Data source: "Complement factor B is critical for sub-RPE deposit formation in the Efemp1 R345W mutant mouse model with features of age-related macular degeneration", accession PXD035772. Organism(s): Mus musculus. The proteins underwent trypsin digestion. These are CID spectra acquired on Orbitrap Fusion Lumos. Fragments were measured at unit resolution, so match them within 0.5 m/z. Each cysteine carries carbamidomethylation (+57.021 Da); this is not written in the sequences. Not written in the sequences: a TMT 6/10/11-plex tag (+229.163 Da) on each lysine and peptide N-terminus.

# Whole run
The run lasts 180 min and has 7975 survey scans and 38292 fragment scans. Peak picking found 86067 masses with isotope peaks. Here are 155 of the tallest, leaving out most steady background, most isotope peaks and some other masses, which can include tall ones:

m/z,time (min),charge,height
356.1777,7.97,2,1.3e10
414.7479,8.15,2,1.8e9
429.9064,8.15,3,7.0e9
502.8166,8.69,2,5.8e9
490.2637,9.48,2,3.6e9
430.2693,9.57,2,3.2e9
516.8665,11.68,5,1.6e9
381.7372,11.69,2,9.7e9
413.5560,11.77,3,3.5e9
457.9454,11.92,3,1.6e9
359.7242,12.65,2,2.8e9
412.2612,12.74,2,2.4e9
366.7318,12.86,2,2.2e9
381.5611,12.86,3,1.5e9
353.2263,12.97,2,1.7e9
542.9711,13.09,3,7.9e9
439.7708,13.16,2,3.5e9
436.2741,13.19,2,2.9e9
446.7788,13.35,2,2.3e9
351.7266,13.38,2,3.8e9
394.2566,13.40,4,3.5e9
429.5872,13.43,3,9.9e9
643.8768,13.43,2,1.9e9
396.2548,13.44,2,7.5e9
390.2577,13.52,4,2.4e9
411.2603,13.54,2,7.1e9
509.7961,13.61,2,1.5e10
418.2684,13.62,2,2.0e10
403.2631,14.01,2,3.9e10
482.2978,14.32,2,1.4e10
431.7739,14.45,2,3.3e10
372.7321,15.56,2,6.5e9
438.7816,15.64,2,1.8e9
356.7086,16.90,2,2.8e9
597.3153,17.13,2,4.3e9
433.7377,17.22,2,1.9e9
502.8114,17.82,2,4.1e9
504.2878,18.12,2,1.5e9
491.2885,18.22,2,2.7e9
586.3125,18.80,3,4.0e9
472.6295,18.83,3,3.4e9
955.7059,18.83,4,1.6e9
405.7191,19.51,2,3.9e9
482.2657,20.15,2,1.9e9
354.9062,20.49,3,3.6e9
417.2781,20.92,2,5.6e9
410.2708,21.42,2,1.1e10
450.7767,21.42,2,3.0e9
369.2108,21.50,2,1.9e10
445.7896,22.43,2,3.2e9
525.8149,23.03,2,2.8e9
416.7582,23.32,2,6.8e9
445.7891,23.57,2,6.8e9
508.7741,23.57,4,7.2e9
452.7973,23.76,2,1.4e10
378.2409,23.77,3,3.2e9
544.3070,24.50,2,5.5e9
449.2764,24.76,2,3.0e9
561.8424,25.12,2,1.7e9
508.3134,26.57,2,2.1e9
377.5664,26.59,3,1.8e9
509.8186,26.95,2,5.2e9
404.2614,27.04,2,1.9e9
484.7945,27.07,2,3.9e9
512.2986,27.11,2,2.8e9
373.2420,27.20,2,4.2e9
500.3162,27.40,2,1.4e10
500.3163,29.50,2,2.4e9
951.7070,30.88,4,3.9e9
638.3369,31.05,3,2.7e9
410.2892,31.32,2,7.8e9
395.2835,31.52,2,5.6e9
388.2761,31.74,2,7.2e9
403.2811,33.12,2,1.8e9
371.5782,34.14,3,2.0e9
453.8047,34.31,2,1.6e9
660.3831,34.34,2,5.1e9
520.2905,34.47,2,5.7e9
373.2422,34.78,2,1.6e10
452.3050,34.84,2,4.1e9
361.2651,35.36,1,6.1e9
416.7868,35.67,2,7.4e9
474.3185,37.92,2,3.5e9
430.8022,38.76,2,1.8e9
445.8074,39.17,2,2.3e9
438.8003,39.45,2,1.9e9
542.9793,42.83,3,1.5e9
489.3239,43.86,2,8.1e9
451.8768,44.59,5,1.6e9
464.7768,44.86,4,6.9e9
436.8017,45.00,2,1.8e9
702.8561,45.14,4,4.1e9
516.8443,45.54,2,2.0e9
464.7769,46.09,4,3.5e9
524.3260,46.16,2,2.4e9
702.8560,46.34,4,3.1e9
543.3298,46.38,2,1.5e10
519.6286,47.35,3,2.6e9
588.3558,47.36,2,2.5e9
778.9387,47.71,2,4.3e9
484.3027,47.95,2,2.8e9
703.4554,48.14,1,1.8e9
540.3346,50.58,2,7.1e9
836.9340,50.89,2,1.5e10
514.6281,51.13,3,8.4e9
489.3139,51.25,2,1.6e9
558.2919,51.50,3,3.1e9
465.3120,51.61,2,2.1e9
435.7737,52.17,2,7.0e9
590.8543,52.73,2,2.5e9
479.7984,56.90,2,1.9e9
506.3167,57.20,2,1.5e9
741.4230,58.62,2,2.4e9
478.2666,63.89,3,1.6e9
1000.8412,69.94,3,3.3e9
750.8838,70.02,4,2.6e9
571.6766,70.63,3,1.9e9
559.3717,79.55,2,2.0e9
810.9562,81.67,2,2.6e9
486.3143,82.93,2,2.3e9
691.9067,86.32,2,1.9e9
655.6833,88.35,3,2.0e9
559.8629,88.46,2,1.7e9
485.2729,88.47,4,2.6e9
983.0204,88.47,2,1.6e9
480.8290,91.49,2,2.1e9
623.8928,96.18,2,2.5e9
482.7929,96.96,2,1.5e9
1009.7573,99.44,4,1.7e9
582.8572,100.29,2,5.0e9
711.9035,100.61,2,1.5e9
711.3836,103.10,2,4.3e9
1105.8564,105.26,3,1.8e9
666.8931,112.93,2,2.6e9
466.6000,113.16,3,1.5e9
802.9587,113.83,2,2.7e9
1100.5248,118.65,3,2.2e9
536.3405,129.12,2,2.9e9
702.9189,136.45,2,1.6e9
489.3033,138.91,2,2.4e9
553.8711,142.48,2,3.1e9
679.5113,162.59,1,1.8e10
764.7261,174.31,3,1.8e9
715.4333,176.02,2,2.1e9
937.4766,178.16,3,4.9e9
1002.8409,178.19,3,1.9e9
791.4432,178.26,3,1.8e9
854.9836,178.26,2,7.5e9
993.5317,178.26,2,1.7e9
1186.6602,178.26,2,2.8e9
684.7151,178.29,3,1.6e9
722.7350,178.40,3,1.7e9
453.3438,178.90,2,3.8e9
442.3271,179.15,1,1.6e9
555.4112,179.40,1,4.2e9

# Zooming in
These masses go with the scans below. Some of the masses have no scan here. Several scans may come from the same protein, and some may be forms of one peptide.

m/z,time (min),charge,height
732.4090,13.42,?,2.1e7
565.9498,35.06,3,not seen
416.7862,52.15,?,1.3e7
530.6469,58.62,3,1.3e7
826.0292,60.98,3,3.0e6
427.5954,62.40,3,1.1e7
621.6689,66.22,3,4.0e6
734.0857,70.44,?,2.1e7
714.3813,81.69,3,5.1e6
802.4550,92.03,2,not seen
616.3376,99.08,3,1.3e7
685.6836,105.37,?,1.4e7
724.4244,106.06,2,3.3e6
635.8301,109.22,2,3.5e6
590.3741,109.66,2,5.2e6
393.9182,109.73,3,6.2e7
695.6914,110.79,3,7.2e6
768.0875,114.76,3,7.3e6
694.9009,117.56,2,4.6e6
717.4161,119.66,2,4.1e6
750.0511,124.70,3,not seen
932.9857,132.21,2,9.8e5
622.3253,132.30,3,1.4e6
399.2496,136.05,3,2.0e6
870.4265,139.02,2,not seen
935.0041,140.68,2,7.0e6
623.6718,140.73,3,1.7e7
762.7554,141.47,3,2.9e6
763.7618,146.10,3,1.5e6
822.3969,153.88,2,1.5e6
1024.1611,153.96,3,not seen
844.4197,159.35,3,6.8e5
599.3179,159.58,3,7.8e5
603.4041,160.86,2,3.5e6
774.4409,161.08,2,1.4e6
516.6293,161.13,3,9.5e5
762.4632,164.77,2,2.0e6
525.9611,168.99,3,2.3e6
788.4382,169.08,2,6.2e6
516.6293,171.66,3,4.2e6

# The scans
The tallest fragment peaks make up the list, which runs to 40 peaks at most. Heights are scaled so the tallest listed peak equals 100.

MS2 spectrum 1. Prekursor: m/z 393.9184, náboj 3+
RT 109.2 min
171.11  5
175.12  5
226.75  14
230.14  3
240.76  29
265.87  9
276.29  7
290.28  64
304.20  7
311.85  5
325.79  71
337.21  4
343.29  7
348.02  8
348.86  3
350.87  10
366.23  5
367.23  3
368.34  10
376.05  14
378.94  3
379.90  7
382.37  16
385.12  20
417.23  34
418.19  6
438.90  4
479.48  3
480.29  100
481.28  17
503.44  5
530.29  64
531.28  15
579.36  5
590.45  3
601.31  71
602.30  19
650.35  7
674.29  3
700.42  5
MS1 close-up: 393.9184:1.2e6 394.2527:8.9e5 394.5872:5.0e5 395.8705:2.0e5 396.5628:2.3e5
Annotated peaks:
m/z 175.12: y1+
m/z 240.76: b2++
m/z 265.87: y4++
m/z 290.28: b3++
m/z 304.20: y2+
m/z 325.79: b4++
m/z 343.29: b1+
m/z 350.87: y6++
m/z 382.37: b5++
m/z 417.23: y3+
m/z 418.19: y3+ iso1
m/z 438.90: b6++
m/z 480.29: b2+
m/z 481.28: b2+ iso1
m/z 503.44: b7++
m/z 530.29: y4+
m/z 531.28: y4+ iso1
m/z 579.36: b3+
m/z 601.31: y5+
m/z 602.30: y5+ iso1
m/z 650.35: b4+
m/z 700.42: y6+
Sequences that fit:
1) LHVAILER (0.99)

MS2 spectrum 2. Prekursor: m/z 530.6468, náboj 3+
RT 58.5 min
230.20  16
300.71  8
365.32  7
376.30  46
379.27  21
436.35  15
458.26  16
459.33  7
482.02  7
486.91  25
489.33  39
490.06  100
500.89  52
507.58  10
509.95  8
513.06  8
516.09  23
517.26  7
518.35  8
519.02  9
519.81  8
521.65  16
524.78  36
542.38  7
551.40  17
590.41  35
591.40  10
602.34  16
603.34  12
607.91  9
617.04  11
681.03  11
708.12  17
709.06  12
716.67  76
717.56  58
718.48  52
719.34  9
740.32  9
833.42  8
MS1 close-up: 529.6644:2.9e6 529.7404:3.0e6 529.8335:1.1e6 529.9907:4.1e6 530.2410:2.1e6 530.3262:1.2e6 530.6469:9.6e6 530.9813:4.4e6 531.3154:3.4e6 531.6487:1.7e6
Annotated peaks:
m/z 376.30: y1+
m/z 379.27: b4++
m/z 436.35: b5++
m/z 482.02: y6++
m/z 489.33: y2+
m/z 500.89: b6++
m/z 524.78: p-H2O+++
m/z 542.38: b7-H2O++
m/z 551.40: b7++
m/z 590.41: y3+
m/z 591.40: y3+ iso1
m/z 607.91: b8++
m/z 833.42: y5+
Sequences that fit:
1) LREENETLK (0.99)

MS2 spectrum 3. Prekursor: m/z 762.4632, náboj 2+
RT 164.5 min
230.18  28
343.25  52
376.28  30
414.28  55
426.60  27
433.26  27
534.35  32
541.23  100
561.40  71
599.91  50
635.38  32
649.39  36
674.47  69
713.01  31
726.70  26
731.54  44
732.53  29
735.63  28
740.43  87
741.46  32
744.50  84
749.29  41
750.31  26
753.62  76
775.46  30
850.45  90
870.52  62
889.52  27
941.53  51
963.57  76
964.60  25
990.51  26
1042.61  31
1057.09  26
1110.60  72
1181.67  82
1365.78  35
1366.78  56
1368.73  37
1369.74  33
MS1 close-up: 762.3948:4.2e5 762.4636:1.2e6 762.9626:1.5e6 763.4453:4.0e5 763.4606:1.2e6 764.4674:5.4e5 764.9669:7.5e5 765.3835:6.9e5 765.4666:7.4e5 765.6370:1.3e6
Annotated peaks:
m/z 343.25: b1+
m/z 376.28: y1+
m/z 414.28: b2+
m/z 433.26: y2+
m/z 534.35: y3+
m/z 561.40: b3+
m/z 635.38: y4+
m/z 674.47: b4+
m/z 749.29: y5+
m/z 750.31: y5+ iso1
m/z 753.62: p-H2O++
m/z 775.46: b5+
m/z 850.45: y6+
m/z 889.52: b6+
m/z 963.57: y7+
m/z 964.60: y7+ iso1
m/z 990.51: b7+
m/z 1110.60: y8+
m/z 1181.67: y9+
Sequences that fit:
1) LAFLTNTTGK (0.99)

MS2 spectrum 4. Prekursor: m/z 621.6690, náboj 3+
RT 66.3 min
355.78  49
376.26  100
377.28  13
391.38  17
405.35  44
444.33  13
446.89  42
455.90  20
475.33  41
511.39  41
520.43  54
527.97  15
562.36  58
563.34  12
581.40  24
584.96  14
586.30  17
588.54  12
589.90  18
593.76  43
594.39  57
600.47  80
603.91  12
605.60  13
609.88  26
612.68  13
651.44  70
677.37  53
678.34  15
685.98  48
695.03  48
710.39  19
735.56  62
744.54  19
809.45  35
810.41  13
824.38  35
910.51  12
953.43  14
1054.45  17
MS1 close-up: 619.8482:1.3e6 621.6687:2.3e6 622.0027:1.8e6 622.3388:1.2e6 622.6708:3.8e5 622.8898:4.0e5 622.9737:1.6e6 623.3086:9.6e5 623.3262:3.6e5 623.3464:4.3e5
Annotated peaks:
m/z 355.78: b4++
m/z 376.26: y1+
m/z 377.28: y1+ iso1
m/z 405.35: b5++
m/z 444.33: b2+
m/z 446.89: b6-H2O++
m/z 455.90: b6++
m/z 475.33: y2+
m/z 520.43: b7++
m/z 527.97: y7++
m/z 562.36: y3+
m/z 581.40: b3+
m/z 584.96: b8-H2O++
m/z 593.76: b8++
m/z 651.44: b9++
m/z 677.37: y4+
m/z 678.34: y4+ iso1
m/z 685.98: b10-H2O++
m/z 695.03: b10++
m/z 710.39: b4+
m/z 744.54: b11++
m/z 809.45: b5+
m/z 810.41: b5+ iso1
m/z 824.38: y5+
m/z 910.51: b6+
m/z 953.43: y6+
m/z 1054.45: y7+
Sequences that fit:
1) TIHEVTEM(+15.99)DSVK (0.99)

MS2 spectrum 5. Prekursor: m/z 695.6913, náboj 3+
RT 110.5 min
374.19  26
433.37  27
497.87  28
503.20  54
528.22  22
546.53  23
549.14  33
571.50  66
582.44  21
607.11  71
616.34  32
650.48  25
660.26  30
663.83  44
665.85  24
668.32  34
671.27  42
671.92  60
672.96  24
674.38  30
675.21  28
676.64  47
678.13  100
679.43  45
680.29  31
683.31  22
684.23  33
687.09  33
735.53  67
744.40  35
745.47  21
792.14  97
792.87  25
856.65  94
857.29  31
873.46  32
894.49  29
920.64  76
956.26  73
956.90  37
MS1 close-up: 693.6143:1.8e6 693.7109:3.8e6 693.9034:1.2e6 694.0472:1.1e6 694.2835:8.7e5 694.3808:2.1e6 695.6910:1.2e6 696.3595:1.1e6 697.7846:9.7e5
Annotated peaks:
m/z 374.19: y3+
m/z 433.37: b6++
m/z 497.87: b7++
m/z 503.20: y4+
m/z 546.53: y9++
m/z 571.50: b8++
m/z 582.44: b3+
m/z 607.11: b9++
m/z 616.34: y5+
m/z 660.26: y11++
m/z 671.27: b10++
m/z 735.53: b11++
m/z 744.40: y6+
m/z 745.47: y6+ iso1
m/z 792.14: b12++
m/z 856.65: b13++
m/z 873.46: y7+
m/z 920.64: b14++
m/z 956.26: b15++
Sequences that fit:
1) HSQALVEM(+15.99)AEQLEQAR (0.99)

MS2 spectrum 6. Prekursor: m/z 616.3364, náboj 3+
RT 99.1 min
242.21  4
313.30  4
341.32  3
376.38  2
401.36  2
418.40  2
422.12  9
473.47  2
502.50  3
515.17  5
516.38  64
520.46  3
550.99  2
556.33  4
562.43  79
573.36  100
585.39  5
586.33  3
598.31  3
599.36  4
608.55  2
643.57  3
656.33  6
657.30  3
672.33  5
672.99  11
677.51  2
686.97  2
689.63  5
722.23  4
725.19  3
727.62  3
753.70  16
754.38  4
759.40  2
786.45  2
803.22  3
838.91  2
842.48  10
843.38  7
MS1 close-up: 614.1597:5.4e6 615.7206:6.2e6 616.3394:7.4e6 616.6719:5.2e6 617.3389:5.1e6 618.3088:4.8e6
Relative to scan 4, this peptide measures about 16.00 Da lighter. The peaks in common include scan 4's y1+, y3+ and y4+. Moved by the same mass, divided by the ion's charge: scan 4's b9++ to 643.57.
Annotated peaks:
m/z 376.38: y1+
m/z 562.43: y3+
m/z 643.57: b9++
m/z 677.51: y4+
Sequences that fit:
1) TIHEVTEMDSVK (0.90)

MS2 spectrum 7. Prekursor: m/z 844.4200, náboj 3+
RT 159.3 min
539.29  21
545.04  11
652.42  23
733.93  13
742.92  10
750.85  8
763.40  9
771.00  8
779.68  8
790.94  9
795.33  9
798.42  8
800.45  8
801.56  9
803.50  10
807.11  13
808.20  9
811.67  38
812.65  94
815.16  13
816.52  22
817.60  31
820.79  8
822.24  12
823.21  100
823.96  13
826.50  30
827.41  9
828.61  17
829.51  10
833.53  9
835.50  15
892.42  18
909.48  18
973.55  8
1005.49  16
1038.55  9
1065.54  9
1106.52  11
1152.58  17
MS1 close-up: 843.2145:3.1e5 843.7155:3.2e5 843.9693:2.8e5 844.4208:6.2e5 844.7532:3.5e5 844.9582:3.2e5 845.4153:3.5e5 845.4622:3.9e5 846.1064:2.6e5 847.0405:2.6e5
Annotated peaks:
m/z 539.29: y4+
m/z 652.42: y5+
m/z 763.40: b5+
m/z 811.67: b12++ or y14-H2O++
m/z 820.79: y14++
m/z 892.42: b6+
m/z 909.48: y8+
m/z 1005.49: b7+
m/z 1038.55: y9+
m/z 1065.54: b17++
m/z 1106.52: b8+
m/z 1152.58: y10+
Sequences that fit:
1) AEDM(+15.99)AELTCLNEASVLHNLR (0.99)

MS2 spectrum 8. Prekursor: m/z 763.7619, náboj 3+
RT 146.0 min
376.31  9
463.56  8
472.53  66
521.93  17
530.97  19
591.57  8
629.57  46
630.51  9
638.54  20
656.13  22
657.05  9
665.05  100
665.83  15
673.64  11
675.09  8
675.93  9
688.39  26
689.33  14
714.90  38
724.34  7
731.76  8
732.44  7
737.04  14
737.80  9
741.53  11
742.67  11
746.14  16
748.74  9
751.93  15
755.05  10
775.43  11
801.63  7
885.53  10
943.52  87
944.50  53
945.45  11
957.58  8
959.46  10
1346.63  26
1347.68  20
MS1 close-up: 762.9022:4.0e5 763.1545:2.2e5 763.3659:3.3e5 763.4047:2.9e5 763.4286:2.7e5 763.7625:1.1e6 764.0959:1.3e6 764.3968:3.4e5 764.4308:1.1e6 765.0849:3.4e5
Annotated peaks:
m/z 376.31: y1+
m/z 472.53: y7++
m/z 530.97: b8++
m/z 629.57: b10-H2O++
m/z 638.54: b10++
m/z 665.05: b11-H2O++
m/z 688.39: y4+
m/z 689.33: y4+ iso1
m/z 775.43: y5+
m/z 801.63: b14++
m/z 943.52: y7+
m/z 944.50: y7+ iso1
m/z 957.58: b17++
m/z 959.46: b7+
m/z 1346.63: b11+
m/z 1347.68: b11+ iso1
Sequences that fit:
1) ILDTSSLTQSAPASPTNK (0.90)

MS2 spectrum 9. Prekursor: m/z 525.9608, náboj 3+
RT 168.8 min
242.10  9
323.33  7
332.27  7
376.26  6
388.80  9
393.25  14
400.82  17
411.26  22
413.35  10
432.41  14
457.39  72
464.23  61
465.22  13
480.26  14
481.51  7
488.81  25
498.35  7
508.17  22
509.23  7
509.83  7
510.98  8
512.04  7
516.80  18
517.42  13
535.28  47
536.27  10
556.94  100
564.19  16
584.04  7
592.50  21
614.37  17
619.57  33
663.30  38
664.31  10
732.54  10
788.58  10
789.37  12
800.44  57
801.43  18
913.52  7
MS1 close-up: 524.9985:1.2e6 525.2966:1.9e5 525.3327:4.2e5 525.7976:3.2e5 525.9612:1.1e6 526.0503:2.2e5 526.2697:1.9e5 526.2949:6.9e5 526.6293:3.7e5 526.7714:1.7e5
Annotated peaks:
m/z 332.27: y5++
m/z 376.26: y2-NH3+
m/z 388.80: y6++
m/z 393.25: y2+
m/z 400.82: b6++
m/z 457.39: b7++
m/z 464.23: y3+
m/z 465.22: y3+ iso1
m/z 535.28: y4+
m/z 536.27: y4+ iso1
m/z 556.94: b9++
m/z 592.50: b10++
m/z 614.37: b4+
m/z 663.30: y5+
m/z 664.31: y5+ iso1
m/z 800.44: b6+
m/z 801.43: b6+ iso1
m/z 913.52: b7+
Sequences that fit:
1) LATVGELQAAW(+31.99)R (0.90)

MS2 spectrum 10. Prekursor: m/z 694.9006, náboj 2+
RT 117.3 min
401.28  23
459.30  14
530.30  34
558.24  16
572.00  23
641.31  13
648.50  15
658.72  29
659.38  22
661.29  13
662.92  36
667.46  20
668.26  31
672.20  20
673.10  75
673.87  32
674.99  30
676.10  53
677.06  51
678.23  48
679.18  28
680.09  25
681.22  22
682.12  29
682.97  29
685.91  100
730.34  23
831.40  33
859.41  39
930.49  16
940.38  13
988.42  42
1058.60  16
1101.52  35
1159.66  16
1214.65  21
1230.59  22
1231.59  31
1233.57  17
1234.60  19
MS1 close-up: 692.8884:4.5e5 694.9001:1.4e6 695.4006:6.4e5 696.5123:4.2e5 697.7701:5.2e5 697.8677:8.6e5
Annotated peaks:
m/z 401.28: y3+
m/z 459.30: b2+
m/z 530.30: y4+ or a3+
m/z 558.24: b3+
m/z 641.31: b4-H2O+ or y5-H2O+
m/z 659.38: b4+ or y5+
m/z 685.91: p-H2O++
m/z 730.34: y6+ or b5+
m/z 831.40: y7+
m/z 859.41: b6+
m/z 930.49: y8+
m/z 988.42: b7+
m/z 1058.60: y9+
m/z 1101.52: b8+
m/z 1214.65: b9+
Sequences that fit:
1) TQVTAEELLR (0.99)

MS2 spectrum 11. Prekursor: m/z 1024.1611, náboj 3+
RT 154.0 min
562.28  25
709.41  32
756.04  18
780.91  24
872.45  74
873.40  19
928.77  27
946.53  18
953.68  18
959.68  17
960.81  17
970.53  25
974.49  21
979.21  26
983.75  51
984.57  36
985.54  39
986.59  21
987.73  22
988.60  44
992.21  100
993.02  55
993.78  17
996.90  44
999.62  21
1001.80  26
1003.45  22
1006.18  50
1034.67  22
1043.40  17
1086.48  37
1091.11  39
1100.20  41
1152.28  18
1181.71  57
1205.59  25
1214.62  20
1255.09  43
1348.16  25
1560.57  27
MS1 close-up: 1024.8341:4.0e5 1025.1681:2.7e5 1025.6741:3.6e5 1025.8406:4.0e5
Annotated peaks:
m/z 562.28: y3+
m/z 709.41: y4+
m/z 756.04: y11++
m/z 780.91: b11++
m/z 872.45: y5+
m/z 873.40: y5+ iso1
m/z 928.77: b14++
m/z 985.54: y6+
m/z 986.59: y6+ iso1
m/z 1034.67: b16-H2O++
m/z 1043.40: b16++
m/z 1086.48: y7+
m/z 1091.11: b17-H2O++
m/z 1100.20: b17++
m/z 1181.71: b18++
m/z 1214.62: y8+
m/z 1255.09: b19++
m/z 1348.16: b21++
m/z 1560.57: b11+
Sequences that fit:
1) DHEDSSLQW(+31.99)SNPAQQTLYFGEK (0.35)
2) other (0.65)

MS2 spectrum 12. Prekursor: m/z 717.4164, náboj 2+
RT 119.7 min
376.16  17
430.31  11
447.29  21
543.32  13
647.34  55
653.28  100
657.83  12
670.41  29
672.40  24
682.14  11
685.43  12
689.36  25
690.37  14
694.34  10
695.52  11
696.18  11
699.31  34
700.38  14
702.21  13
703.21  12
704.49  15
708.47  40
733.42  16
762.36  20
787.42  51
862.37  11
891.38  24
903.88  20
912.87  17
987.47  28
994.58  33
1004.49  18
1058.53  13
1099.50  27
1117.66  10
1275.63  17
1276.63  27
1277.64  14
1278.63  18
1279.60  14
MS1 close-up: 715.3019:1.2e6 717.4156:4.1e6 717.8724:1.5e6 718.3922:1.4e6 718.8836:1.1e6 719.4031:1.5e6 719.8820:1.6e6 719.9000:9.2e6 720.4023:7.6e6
Annotated peaks:
m/z 376.16: y1+
m/z 430.31: b2+
m/z 447.29: y2+
m/z 543.32: b3+
m/z 647.34: y4+
m/z 672.40: b4+
m/z 708.47: p-H2O++
m/z 762.36: y5+
m/z 787.42: b5+
m/z 891.38: y6+
m/z 987.47: b7+
m/z 1004.49: y7+
m/z 1058.53: b8+
m/z 1117.66: y8+
Sequences that fit:
1) SLLEDAEAK (0.99)

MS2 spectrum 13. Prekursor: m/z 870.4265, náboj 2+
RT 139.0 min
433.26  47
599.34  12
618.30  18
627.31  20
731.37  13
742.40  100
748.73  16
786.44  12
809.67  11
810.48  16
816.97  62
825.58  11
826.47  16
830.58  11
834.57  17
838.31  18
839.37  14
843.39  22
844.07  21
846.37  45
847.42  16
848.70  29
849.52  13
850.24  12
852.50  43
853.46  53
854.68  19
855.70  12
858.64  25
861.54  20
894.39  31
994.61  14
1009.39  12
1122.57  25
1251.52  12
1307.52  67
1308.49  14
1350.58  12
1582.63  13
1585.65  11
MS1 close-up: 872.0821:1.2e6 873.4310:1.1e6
Annotated peaks:
m/z 433.26: y2+
m/z 618.30: b3+
m/z 731.37: b4+
m/z 846.37: b5+
m/z 847.42: b5+ iso1
m/z 861.54: p-H2O++
m/z 894.39: y5+
m/z 1009.39: y6+
m/z 1122.57: y7+
m/z 1251.52: y8+
m/z 1307.52: b8+
m/z 1308.49: b8+ iso1
m/z 1350.58: y9+
Sequences that fit:
1) CVELDCWDGK (0.99)

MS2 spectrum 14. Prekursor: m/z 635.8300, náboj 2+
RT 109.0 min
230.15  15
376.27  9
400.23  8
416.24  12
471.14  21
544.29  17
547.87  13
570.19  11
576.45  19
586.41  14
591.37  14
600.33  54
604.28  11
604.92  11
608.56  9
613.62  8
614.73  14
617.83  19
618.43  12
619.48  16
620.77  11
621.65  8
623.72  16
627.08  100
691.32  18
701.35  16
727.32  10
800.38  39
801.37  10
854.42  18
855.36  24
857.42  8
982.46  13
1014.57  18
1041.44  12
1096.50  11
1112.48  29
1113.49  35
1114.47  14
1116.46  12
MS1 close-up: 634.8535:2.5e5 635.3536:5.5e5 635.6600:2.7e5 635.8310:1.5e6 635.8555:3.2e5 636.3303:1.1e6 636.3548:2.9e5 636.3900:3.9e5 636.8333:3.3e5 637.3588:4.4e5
Annotated peaks:
m/z 400.23: y3-NH3+
m/z 416.24: b1+
m/z 544.29: b2+
m/z 627.08: p-H2O++
m/z 691.32: b3+
m/z 727.32: y5+
m/z 854.42: b4+
m/z 855.36: y6+
m/z 982.46: b5+
m/z 1096.50: b6+
Sequences that fit:
1) WQFYQNR (0.99)

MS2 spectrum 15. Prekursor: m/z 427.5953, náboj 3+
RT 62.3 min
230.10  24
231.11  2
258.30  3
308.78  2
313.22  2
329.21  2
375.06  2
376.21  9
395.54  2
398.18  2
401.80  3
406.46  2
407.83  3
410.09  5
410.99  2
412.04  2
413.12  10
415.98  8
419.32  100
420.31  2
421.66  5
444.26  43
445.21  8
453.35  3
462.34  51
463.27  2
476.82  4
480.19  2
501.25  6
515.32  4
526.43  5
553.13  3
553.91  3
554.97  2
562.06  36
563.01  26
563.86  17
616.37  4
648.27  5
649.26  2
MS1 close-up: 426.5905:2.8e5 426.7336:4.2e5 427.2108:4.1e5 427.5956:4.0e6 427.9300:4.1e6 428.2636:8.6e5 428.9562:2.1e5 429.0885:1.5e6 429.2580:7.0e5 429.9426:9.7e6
Annotated peaks:
m/z 329.21: b1+
m/z 376.21: y1+
m/z 419.32: y5++
m/z 444.26: b2+
m/z 445.21: b2+ iso1
m/z 453.35: b6++
m/z 476.82: y6++
m/z 501.25: b3+
m/z 515.32: y2-NH3+
m/z 616.37: y3-NH3+
m/z 648.27: b4+
m/z 649.26: b4+ iso1
Sequences that fit:
1) VDGFTRK (0.95)

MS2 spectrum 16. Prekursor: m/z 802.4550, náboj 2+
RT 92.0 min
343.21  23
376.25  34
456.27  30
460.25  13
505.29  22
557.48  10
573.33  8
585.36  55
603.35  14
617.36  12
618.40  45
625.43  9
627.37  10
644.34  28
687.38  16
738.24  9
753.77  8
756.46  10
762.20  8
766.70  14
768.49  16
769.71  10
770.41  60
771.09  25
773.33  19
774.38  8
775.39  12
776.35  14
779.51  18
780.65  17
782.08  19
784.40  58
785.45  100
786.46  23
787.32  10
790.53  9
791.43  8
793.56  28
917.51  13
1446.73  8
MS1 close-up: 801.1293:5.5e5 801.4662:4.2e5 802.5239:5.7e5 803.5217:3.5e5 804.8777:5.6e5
Annotated peaks:
m/z 376.25: y1+
m/z 573.33: y8++
m/z 687.38: b4+
m/z 793.56: p-H2O++
m/z 917.51: y6+
Sequences that fit:
1) QTLDELNQGK (0.55)
2) other (0.45)

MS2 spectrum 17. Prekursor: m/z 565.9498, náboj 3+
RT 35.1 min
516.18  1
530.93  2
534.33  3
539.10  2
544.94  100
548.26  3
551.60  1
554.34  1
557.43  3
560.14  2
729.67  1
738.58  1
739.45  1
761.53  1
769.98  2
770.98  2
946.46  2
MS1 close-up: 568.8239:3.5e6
Annotated peaks: none made
Sequences that fit:
1) QELM(+15.99)ASMEEARR (0.50)
2) QELMASM(+15.99)EEARR (0.40)

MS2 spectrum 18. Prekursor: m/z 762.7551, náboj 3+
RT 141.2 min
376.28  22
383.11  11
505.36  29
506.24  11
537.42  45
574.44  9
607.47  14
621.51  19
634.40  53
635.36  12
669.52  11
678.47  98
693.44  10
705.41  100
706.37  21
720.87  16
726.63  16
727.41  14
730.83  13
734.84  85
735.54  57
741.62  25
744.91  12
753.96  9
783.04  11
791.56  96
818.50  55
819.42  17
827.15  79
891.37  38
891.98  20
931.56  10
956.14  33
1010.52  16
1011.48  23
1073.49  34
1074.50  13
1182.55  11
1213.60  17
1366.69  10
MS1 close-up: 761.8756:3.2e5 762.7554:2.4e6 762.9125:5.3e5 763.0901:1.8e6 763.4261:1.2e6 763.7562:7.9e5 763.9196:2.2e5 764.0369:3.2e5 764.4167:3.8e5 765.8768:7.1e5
Annotated peaks:
m/z 376.28: y1+
m/z 505.36: y2+
m/z 506.24: y2+ iso1
m/z 537.42: b8++
m/z 607.47: y9++
m/z 621.51: b10++
m/z 634.40: y3+
m/z 635.36: y3+ iso1
m/z 669.52: b11-H2O++
m/z 678.47: b11++
m/z 705.41: y4+
m/z 706.37: y4+ iso1
m/z 734.84: b12++
m/z 791.56: b13++
m/z 818.50: y5+
m/z 819.42: y5+ iso1
m/z 827.15: b14++
m/z 891.37: b15++
m/z 931.56: y6+
m/z 956.14: b16++
m/z 1073.49: b8+
m/z 1074.50: b8+ iso1
m/z 1213.60: y9+
Sequences that fit:
1) RAAGEVMEPANLLAEEK (0.99)

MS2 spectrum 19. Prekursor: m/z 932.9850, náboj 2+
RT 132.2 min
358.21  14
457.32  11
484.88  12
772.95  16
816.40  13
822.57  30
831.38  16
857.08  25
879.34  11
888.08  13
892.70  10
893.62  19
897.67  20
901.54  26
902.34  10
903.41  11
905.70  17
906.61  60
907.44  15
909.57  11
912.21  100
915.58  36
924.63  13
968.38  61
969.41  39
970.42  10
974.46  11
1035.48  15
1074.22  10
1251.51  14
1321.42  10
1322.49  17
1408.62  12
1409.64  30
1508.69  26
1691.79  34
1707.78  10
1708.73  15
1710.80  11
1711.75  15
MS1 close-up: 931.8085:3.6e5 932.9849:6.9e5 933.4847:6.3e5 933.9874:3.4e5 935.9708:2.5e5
Annotated peaks:
m/z 358.21: b1+
m/z 457.32: b2+
m/z 831.38: b6+
m/z 903.41: y8-H2O+
m/z 1321.42: y12+
m/z 1408.62: y13+
Sequences that fit:
1) QVSASELCTSGILDR (0.90)

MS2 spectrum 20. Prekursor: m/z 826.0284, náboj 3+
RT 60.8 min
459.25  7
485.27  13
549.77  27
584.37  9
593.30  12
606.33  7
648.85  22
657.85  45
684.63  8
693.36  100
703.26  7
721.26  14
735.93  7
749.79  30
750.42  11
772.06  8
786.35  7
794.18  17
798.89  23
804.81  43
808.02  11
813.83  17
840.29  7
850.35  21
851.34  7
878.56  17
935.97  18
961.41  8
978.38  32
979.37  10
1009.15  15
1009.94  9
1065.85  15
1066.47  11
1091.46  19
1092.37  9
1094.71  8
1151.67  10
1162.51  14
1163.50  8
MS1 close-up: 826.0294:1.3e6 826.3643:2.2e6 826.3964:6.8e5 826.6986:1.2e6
Annotated peaks:
m/z 459.25: y4+
m/z 485.27: b6++
m/z 549.77: b7++
m/z 593.30: b8++
m/z 606.33: y5+
m/z 648.85: b9-H2O++
m/z 657.85: b9++
m/z 693.36: b10++
m/z 721.26: y6+
m/z 749.79: b11++
m/z 804.81: b12-H2O++
m/z 813.83: b12++
m/z 840.29: b5+
m/z 850.35: y7+
m/z 851.34: y7+ iso1
m/z 878.56: b13++ or y15-H2O++
m/z 935.97: b14++
m/z 961.41: y8-NH3+
m/z 978.38: y8+
m/z 979.37: y8+ iso1
m/z 1009.15: y17++ or b15++
m/z 1065.85: b16++
m/z 1091.46: y9+
m/z 1092.37: y9+ iso1
m/z 1094.71: b17++
m/z 1151.67: b18++
m/z 1162.51: y10+
m/z 1163.50: y10+ iso1
Sequences that fit:
1) DDENHEESEALQEDM(+15.99)LGNR (0.99)

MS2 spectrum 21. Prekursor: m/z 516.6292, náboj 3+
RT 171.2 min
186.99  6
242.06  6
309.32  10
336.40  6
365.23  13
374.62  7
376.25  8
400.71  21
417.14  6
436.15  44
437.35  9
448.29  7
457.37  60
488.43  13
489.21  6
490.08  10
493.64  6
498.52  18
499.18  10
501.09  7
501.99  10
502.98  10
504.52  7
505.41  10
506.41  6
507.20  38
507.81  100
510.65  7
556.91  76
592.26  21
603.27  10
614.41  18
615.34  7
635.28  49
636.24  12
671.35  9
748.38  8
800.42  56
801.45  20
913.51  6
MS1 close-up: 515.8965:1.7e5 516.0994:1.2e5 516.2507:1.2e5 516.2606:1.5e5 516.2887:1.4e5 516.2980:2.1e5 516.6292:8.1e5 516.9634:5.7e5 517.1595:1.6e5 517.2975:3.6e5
Relative to scan 9, this peptide measures about 27.99 Da lighter. Recurring here: scan 9's b4+, b6+, b6++, b7+, b7++, b9++ and b10++. Moved by the same mass, divided by the ion's charge: that scan's y2+ to 365.23, y3+ to 436.15, y4+ to 507.20, y5+ to 635.28, y6++ to 374.62.
Annotated peaks:
m/z 365.23: y2+
m/z 374.62: y6++
m/z 400.71: b6++
m/z 436.15: y3+
m/z 437.35: y3+ iso1
m/z 448.29: b7-H2O++
m/z 457.37: b7++
m/z 507.20: y4+
m/z 510.65: p-H2O+++
m/z 556.91: b9++
m/z 592.26: b10++
m/z 603.27: y11++
m/z 614.41: b4+
m/z 615.34: b4+ iso1
m/z 635.28: y5+
m/z 636.24: y5+ iso1
m/z 671.35: b5+
m/z 748.38: y6+
m/z 800.42: b6+
m/z 801.45: b6+ iso1
m/z 913.51: b7+
Sequences that fit:
1) LATVGELQAAW(+3.99)R (0.90)

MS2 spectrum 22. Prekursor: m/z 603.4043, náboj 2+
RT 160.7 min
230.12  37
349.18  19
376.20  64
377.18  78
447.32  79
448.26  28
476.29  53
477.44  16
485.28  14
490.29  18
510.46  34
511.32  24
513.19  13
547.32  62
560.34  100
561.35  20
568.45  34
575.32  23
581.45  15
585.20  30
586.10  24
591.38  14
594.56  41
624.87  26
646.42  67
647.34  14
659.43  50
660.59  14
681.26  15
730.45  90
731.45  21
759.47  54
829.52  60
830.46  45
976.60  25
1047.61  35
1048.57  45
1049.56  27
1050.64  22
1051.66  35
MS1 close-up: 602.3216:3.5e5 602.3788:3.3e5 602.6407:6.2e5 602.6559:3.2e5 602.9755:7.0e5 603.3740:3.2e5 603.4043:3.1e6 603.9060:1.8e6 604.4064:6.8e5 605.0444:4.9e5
Annotated peaks:
m/z 349.18: a1+
m/z 376.20: y1+
m/z 377.18: b1+
m/z 447.32: y2+
m/z 476.29: b2+
m/z 477.44: b2+ iso1
m/z 547.32: b3+
m/z 560.34: y3+
m/z 561.35: y3+ iso1
m/z 594.56: p-H2O++
m/z 646.42: b4+
m/z 647.34: b4+ iso1
m/z 659.43: y4+
m/z 660.59: y4+ iso1
m/z 730.45: y5+
m/z 731.45: y5+ iso1
m/z 759.47: b5+
m/z 829.52: y6+
Sequences that fit:
1) FVAVLAK (0.99)

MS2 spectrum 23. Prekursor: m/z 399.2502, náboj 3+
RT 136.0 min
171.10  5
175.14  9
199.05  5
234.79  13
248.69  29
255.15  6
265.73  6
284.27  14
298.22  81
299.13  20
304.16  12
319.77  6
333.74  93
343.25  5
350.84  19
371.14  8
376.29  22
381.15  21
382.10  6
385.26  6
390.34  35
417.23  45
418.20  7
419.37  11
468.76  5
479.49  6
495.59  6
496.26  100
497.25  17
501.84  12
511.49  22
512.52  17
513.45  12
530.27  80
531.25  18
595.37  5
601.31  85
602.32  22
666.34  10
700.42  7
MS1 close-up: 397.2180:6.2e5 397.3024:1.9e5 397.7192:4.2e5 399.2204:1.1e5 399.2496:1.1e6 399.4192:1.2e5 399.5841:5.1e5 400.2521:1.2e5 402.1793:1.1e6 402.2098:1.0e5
Relative to scan 1, this peptide measures about 16.00 Da heavier. Recurring here: scan 1's y1+, y2+, y3+, y4+, y4++, y5+, y6+ and y6++. Shifted by that mass, divided by the ion's charge: that scan's b2+ to 496.26, b2++ to 248.69, b3+ to 595.37, b3++ to 298.22, b4+ to 666.34.
Annotated peaks:
m/z 175.14: y1+
m/z 248.69: b2++
m/z 265.73: y4++
m/z 298.22: b3++
m/z 304.16: y2+
m/z 333.74: b4++
m/z 343.25: b1+
m/z 350.84: y6++
m/z 390.34: b5++
m/z 417.23: y3+
m/z 496.26: b2+
m/z 497.25: b2+ iso1
m/z 511.49: b7++
m/z 530.27: y4+
m/z 531.25: y4+ iso1
m/z 595.37: b3+
m/z 601.31: y5+
m/z 602.32: y5+ iso1
m/z 666.34: b4+
m/z 700.42: y6+
Sequences that fit:
1) LH(+15.99)VAILER (0.75)
2) other (0.25)

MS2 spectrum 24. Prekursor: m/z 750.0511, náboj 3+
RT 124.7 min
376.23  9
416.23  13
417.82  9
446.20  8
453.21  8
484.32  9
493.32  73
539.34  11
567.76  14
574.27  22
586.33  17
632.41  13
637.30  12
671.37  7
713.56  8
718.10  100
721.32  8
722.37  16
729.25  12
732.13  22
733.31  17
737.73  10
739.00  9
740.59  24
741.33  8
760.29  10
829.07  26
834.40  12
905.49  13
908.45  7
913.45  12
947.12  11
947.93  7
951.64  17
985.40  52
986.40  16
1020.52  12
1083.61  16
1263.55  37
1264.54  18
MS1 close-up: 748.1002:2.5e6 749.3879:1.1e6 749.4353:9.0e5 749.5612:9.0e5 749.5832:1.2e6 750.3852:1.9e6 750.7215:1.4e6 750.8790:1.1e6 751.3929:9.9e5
Annotated peaks:
m/z 417.82: b5++
m/z 446.20: y4+
m/z 453.21: b6++
m/z 484.32: y9-H2O++
m/z 493.32: y9++
m/z 539.34: b8++
m/z 567.76: b9++
m/z 574.27: y5+
m/z 586.33: y11++
m/z 632.41: b10++
m/z 721.32: b4+
m/z 760.29: y7+
m/z 834.40: b5+
m/z 905.49: b6+
m/z 951.64: b16++
m/z 985.40: y9+
m/z 986.40: y9+ iso1
m/z 1020.52: b7+
m/z 1263.55: b10+
m/z 1264.54: b10+ iso1
Sequences that fit:
1) ISYQLADGGEPQSVQVDGR (0.99)

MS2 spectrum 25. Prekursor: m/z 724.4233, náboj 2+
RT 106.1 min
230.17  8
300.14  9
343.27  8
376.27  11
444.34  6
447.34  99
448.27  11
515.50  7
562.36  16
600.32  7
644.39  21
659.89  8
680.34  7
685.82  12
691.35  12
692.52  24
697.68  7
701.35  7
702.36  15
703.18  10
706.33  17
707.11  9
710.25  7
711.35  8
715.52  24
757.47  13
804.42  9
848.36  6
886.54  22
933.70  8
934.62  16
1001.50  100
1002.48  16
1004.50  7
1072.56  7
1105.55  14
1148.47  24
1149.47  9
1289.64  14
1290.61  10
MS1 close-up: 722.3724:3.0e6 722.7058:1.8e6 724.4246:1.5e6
Annotated peaks:
m/z 343.27: b1+
m/z 376.27: y1+
m/z 444.34: b2+
m/z 447.34: y2+
m/z 448.27: y2+ iso1
m/z 515.50: b3+
m/z 562.36: y3+
m/z 644.39: b4+
m/z 691.35: y4+
m/z 715.52: p-H2O++
m/z 757.47: b5+
m/z 804.42: y5+
m/z 886.54: b6+
m/z 933.70: y6+
m/z 1001.50: b7+
m/z 1002.48: b7+ iso1
m/z 1004.50: y7+
m/z 1072.56: b8+
m/z 1105.55: y8+
Sequences that fit:
1) LTAEIEN(+0.98)AK (0.99)

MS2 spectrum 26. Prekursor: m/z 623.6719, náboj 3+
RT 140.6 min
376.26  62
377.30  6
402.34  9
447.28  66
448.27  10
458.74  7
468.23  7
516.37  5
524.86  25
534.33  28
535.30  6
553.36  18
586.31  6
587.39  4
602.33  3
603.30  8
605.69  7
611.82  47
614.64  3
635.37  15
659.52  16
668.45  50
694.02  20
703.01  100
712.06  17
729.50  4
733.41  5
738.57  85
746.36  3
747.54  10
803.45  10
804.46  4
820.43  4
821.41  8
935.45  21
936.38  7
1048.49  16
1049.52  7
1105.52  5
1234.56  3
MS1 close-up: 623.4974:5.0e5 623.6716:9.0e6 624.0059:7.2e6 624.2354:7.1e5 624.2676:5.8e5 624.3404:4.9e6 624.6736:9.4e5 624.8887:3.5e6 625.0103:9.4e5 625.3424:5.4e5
Annotated peaks:
m/z 376.26: y1+
m/z 377.30: y1+ iso1
m/z 402.34: y6-H2O++
m/z 447.28: y2+
m/z 448.27: y2+ iso1
m/z 458.74: y7-H2O++
m/z 524.86: b7++
m/z 534.33: y3+
m/z 535.30: y3+ iso1
m/z 553.36: b8++
m/z 586.31: b3+
m/z 635.37: y4+
m/z 659.52: b10-H2O++
m/z 668.45: b10++
m/z 703.01: b11-H2O++
m/z 712.06: b11++
m/z 733.41: b4+
m/z 738.57: b12-H2O++
m/z 746.36: y5-H2O+
m/z 747.54: b12++
m/z 803.45: y6-H2O+ or b5-NH3+
m/z 820.43: b5+
m/z 821.41: y6+
m/z 935.45: b6+
m/z 936.38: b6+ iso1
m/z 1048.49: b7+
m/z 1105.52: b8+
m/z 1234.56: b9+
Sequences that fit:
1) DLQFSDIGETSAK (0.99)

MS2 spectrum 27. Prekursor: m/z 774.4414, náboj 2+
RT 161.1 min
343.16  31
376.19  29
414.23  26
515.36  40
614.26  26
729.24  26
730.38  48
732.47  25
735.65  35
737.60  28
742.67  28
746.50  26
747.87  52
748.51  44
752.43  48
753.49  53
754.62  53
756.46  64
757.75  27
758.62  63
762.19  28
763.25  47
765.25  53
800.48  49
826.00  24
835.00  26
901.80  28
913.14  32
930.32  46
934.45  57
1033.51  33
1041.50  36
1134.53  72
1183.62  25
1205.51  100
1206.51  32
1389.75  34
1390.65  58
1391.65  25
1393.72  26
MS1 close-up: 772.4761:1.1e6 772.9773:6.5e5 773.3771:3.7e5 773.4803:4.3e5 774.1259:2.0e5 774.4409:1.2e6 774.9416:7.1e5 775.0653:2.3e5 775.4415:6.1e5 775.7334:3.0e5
Same neutral mass as scan 21, in a different charge state, but 10 min earlier. Recurring here: scan 21's b4+, b6+ and y6+.
Annotated peaks:
m/z 343.16: b1+
m/z 414.23: b2+
m/z 515.36: b3+
m/z 614.26: b4+
m/z 748.51: y6+
m/z 765.25: p-H2O++
m/z 800.48: b6+
m/z 934.45: y8+
m/z 1033.51: y9+
m/z 1041.50: b8+
m/z 1134.53: y10+
m/z 1183.62: b10+
m/z 1205.51: y11+
m/z 1206.51: y11+ iso1
Sequences that fit:
1) LATVGELQAAW(+3.99)R (0.85)
2) other (0.15)

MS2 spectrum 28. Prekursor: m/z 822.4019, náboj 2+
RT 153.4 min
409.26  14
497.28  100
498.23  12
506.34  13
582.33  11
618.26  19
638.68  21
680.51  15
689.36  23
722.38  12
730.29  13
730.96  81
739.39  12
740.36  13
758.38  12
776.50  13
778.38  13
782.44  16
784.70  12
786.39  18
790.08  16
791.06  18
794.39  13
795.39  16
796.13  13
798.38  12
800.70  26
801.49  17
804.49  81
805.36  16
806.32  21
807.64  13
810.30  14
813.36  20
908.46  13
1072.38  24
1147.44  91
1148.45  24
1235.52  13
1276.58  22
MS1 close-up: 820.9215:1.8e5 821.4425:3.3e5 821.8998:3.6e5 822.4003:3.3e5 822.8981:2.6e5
Annotated peaks: none made
Sequences that fit: none found

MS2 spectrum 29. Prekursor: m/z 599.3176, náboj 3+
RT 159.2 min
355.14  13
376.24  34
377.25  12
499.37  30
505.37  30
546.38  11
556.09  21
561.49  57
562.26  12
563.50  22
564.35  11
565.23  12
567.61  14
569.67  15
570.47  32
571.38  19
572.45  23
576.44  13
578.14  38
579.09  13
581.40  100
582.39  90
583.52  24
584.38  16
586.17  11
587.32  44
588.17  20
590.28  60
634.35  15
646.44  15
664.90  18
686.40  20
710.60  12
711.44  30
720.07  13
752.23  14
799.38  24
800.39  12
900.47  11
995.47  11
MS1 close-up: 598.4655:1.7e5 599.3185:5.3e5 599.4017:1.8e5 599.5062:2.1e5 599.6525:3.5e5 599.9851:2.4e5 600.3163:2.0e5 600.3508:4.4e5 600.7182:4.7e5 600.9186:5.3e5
Annotated peaks:
m/z 376.24: y1+
m/z 377.25: y1+ iso1
m/z 499.37: y6++
m/z 505.37: y2+
m/z 556.09: y7++
m/z 634.35: y3+
m/z 646.44: b9++
m/z 686.40: b4+
m/z 799.38: b5+
m/z 800.39: b5+ iso1
m/z 900.47: b6+
Sequences that fit:
1) LDDILTDM(+15.99)EEK (0.90)

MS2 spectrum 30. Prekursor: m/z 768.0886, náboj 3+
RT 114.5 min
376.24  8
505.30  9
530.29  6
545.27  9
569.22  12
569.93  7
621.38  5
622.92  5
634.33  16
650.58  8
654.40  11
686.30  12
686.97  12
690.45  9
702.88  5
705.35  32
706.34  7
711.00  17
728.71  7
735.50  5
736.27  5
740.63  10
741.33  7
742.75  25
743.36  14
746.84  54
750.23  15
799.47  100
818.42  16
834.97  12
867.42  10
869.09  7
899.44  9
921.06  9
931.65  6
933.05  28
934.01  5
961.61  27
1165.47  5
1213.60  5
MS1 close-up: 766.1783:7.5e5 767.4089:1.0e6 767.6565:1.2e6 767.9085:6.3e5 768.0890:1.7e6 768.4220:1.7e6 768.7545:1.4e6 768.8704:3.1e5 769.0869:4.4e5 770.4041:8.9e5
Compared with scan 18, the neutral mass is about 16.00 Da heavier. Recurring here: scan 18's y1+, y2+, y3+, y4+, y5+, y6+ and y9+. Shifted by that mass, divided by the ion's charge: that scan's b8++ to 545.27, b11++ to 686.30, b12++ to 742.75, b13++ to 799.47, b14++ to 834.97.
Annotated peaks:
m/z 376.24: y1+
m/z 505.30: y2+
m/z 545.27: b8++
m/z 634.33: y3+
m/z 686.30: b11++
m/z 705.35: y4+
m/z 706.34: y4+ iso1
m/z 742.75: b12++
m/z 799.47: b13++
m/z 818.42: y5+
m/z 834.97: b14++
m/z 899.44: b15++
m/z 931.65: y6+
m/z 1213.60: y9+
Sequences that fit:
1) RAAGEVM(+15.99)EPANLLAEEK (0.90)

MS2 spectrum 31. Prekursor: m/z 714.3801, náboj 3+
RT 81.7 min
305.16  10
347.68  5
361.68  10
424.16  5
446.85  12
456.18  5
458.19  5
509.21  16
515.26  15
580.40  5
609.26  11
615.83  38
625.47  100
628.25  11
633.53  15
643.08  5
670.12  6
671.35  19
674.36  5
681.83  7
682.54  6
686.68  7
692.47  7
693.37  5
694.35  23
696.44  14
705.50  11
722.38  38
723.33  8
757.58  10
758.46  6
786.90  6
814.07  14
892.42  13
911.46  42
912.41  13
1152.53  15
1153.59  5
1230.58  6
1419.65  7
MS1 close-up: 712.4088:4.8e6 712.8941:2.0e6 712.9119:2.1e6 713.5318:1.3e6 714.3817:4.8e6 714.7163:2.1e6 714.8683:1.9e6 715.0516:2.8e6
Annotated peaks:
m/z 305.16: b4++
m/z 361.68: b5++
m/z 424.16: b2+
m/z 446.85: b7++
m/z 456.18: y9++
m/z 458.19: y4+
m/z 515.26: y5+
m/z 580.40: b10++
m/z 609.26: b4+
m/z 615.83: b11++
m/z 625.47: y13++
m/z 628.25: y6+
m/z 694.35: a5+
m/z 722.38: b5+
m/z 757.58: b14++
m/z 814.07: b15++
m/z 892.42: b7+
m/z 911.46: y9+
m/z 912.41: y9+ iso1
m/z 1152.53: y12+
m/z 1153.59: y12+ iso1
m/z 1230.58: b11+
m/z 1419.65: y15+
Sequences that fit:
1) GHQGLP(+15.99)GPP(+15.99)GAP(+15.99)GLIGPEGR (0.70)
2) other (0.30)

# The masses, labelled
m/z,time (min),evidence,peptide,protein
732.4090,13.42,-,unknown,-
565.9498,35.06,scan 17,QELM(+15.99)ASMEEARR (site uncertain),Plec
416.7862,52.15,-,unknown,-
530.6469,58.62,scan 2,LREENETLK,Mtcl3
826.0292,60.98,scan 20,DDENHEESEALQEDM(+15.99)LGNR,Ccar1
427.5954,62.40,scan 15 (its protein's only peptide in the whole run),VDGFTRK,Ppp2r5a (rests on one peptide)
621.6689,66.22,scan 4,TIHEVTEM(+15.99)DSVK,Eppk1
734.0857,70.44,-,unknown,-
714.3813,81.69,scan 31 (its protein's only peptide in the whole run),GHQGLP(+15.99)GPP(+15.99)GAP(+15.99)GLIGPEGR (uncertain),"Col22a1, if the peptide is right (rests on one peptide)"
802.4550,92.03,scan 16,QTLDELNQGK (uncertain),"Eppk1, if the peptide is right"
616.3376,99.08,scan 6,TIHEVTEMDSVK,Eppk1
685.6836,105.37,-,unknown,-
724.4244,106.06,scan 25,LTAEIEN(+0.98)AK,Krt87 (or a close relative)
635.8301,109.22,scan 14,WQFYQNR,Krt87 (or a close relative)
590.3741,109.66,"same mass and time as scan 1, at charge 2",LHVAILER,Plec
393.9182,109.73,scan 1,LHVAILER,Plec
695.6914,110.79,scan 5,HSQALVEM(+15.99)AEQLEQAR,Myh14
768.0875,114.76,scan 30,RAAGEVM(+15.99)EPANLLAEEK,Atp6v1d
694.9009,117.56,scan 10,TQVTAEELLR,Eppk1
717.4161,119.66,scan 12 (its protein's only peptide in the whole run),SLLEDAEAK,Znf462 (rests on one peptide)
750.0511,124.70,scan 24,ISYQLADGGEPQSVQVDGR,Tnxb
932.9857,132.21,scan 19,QVSASELCTSGILDR,Eppk1
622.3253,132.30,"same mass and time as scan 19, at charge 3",QVSASELCTSGILDR,Eppk1
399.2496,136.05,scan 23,LH(+15.99)VAILER (uncertain),"Plec, if the peptide is right"
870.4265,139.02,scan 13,CVELDCWDGK,Plcb4
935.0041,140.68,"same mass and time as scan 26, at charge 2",DLQFSDIGETSAK,Tnxb
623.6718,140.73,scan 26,DLQFSDIGETSAK,Tnxb
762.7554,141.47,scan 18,RAAGEVMEPANLLAEEK,Atp6v1d
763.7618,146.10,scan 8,ILDTSSLTQSAPASPTNK,Rptor
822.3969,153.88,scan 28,unknown,-
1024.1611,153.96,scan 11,DHEDSSLQW(+31.99)SNPAQQTLYFGEK (only a guess),"Cadm3, if the peptide is right"
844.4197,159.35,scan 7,AEDM(+15.99)AELTCLNEASVLHNLR,Myh14
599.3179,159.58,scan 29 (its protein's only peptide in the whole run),LDDILTDM(+15.99)EEK,Phykpl (rests on one peptide)
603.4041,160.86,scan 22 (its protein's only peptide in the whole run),FVAVLAK,Qsox1 (rests on one peptide)
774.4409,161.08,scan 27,LATVGELQAAW(+3.99)R,Vcan
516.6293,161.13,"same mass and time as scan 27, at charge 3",LATVGELQAAW(+3.99)R,Vcan
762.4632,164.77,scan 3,LAFLTNTTGK,Plcb4
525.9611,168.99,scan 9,LATVGELQAAW(+31.99)R,Vcan
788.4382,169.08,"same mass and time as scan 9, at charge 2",LATVGELQAAW(+31.99)R,Vcan
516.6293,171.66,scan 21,LATVGELQAAW(+3.99)R,Vcan

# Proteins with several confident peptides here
- Scans 1 and 17: 2 peptides of Plectin (Plec, Q9QXS1). These scans cover residues 521-528 and 2691-2702 of its 4691 residues. Scan 23 may belong here too.
- Scans 3 and 13: 2 peptides of 1-phosphatidylinositol 4,5-bisphosphate phosphodiesterase (Plcb4, Q91UZ1). These scans cover residues 154-163 and 356-365 of its 1175 residues.
- Scans 4, 6, 10 and 19: 3 peptides of Epiplakin (Eppk1, Q8R0W0). These scans cover residues 2187-2196, 2703-2717 and 2729-2740 of its 6548 residues. Scan 16 may belong here too.
- Scans 5 and 7: 2 peptides of Myosin-14 (Myh14, Q6URW6). These scans cover residues 103-122 and 1222-1237 of its 2000 residues.
- Scans 14 and 25: 2 peptides of Keratin, type II cuticular 87 (Krt87, Q6IMF0). These scans cover residues 143-149 and 337-345 of its 495 residues. Each could also come from a close relative.
- Scans 24 and 26: 2 peptides of Tenascin XB (Tnxb, A0A5F8MPH8). These scans cover residues 3873-3885 and 3900-3918 of its 4356 residues.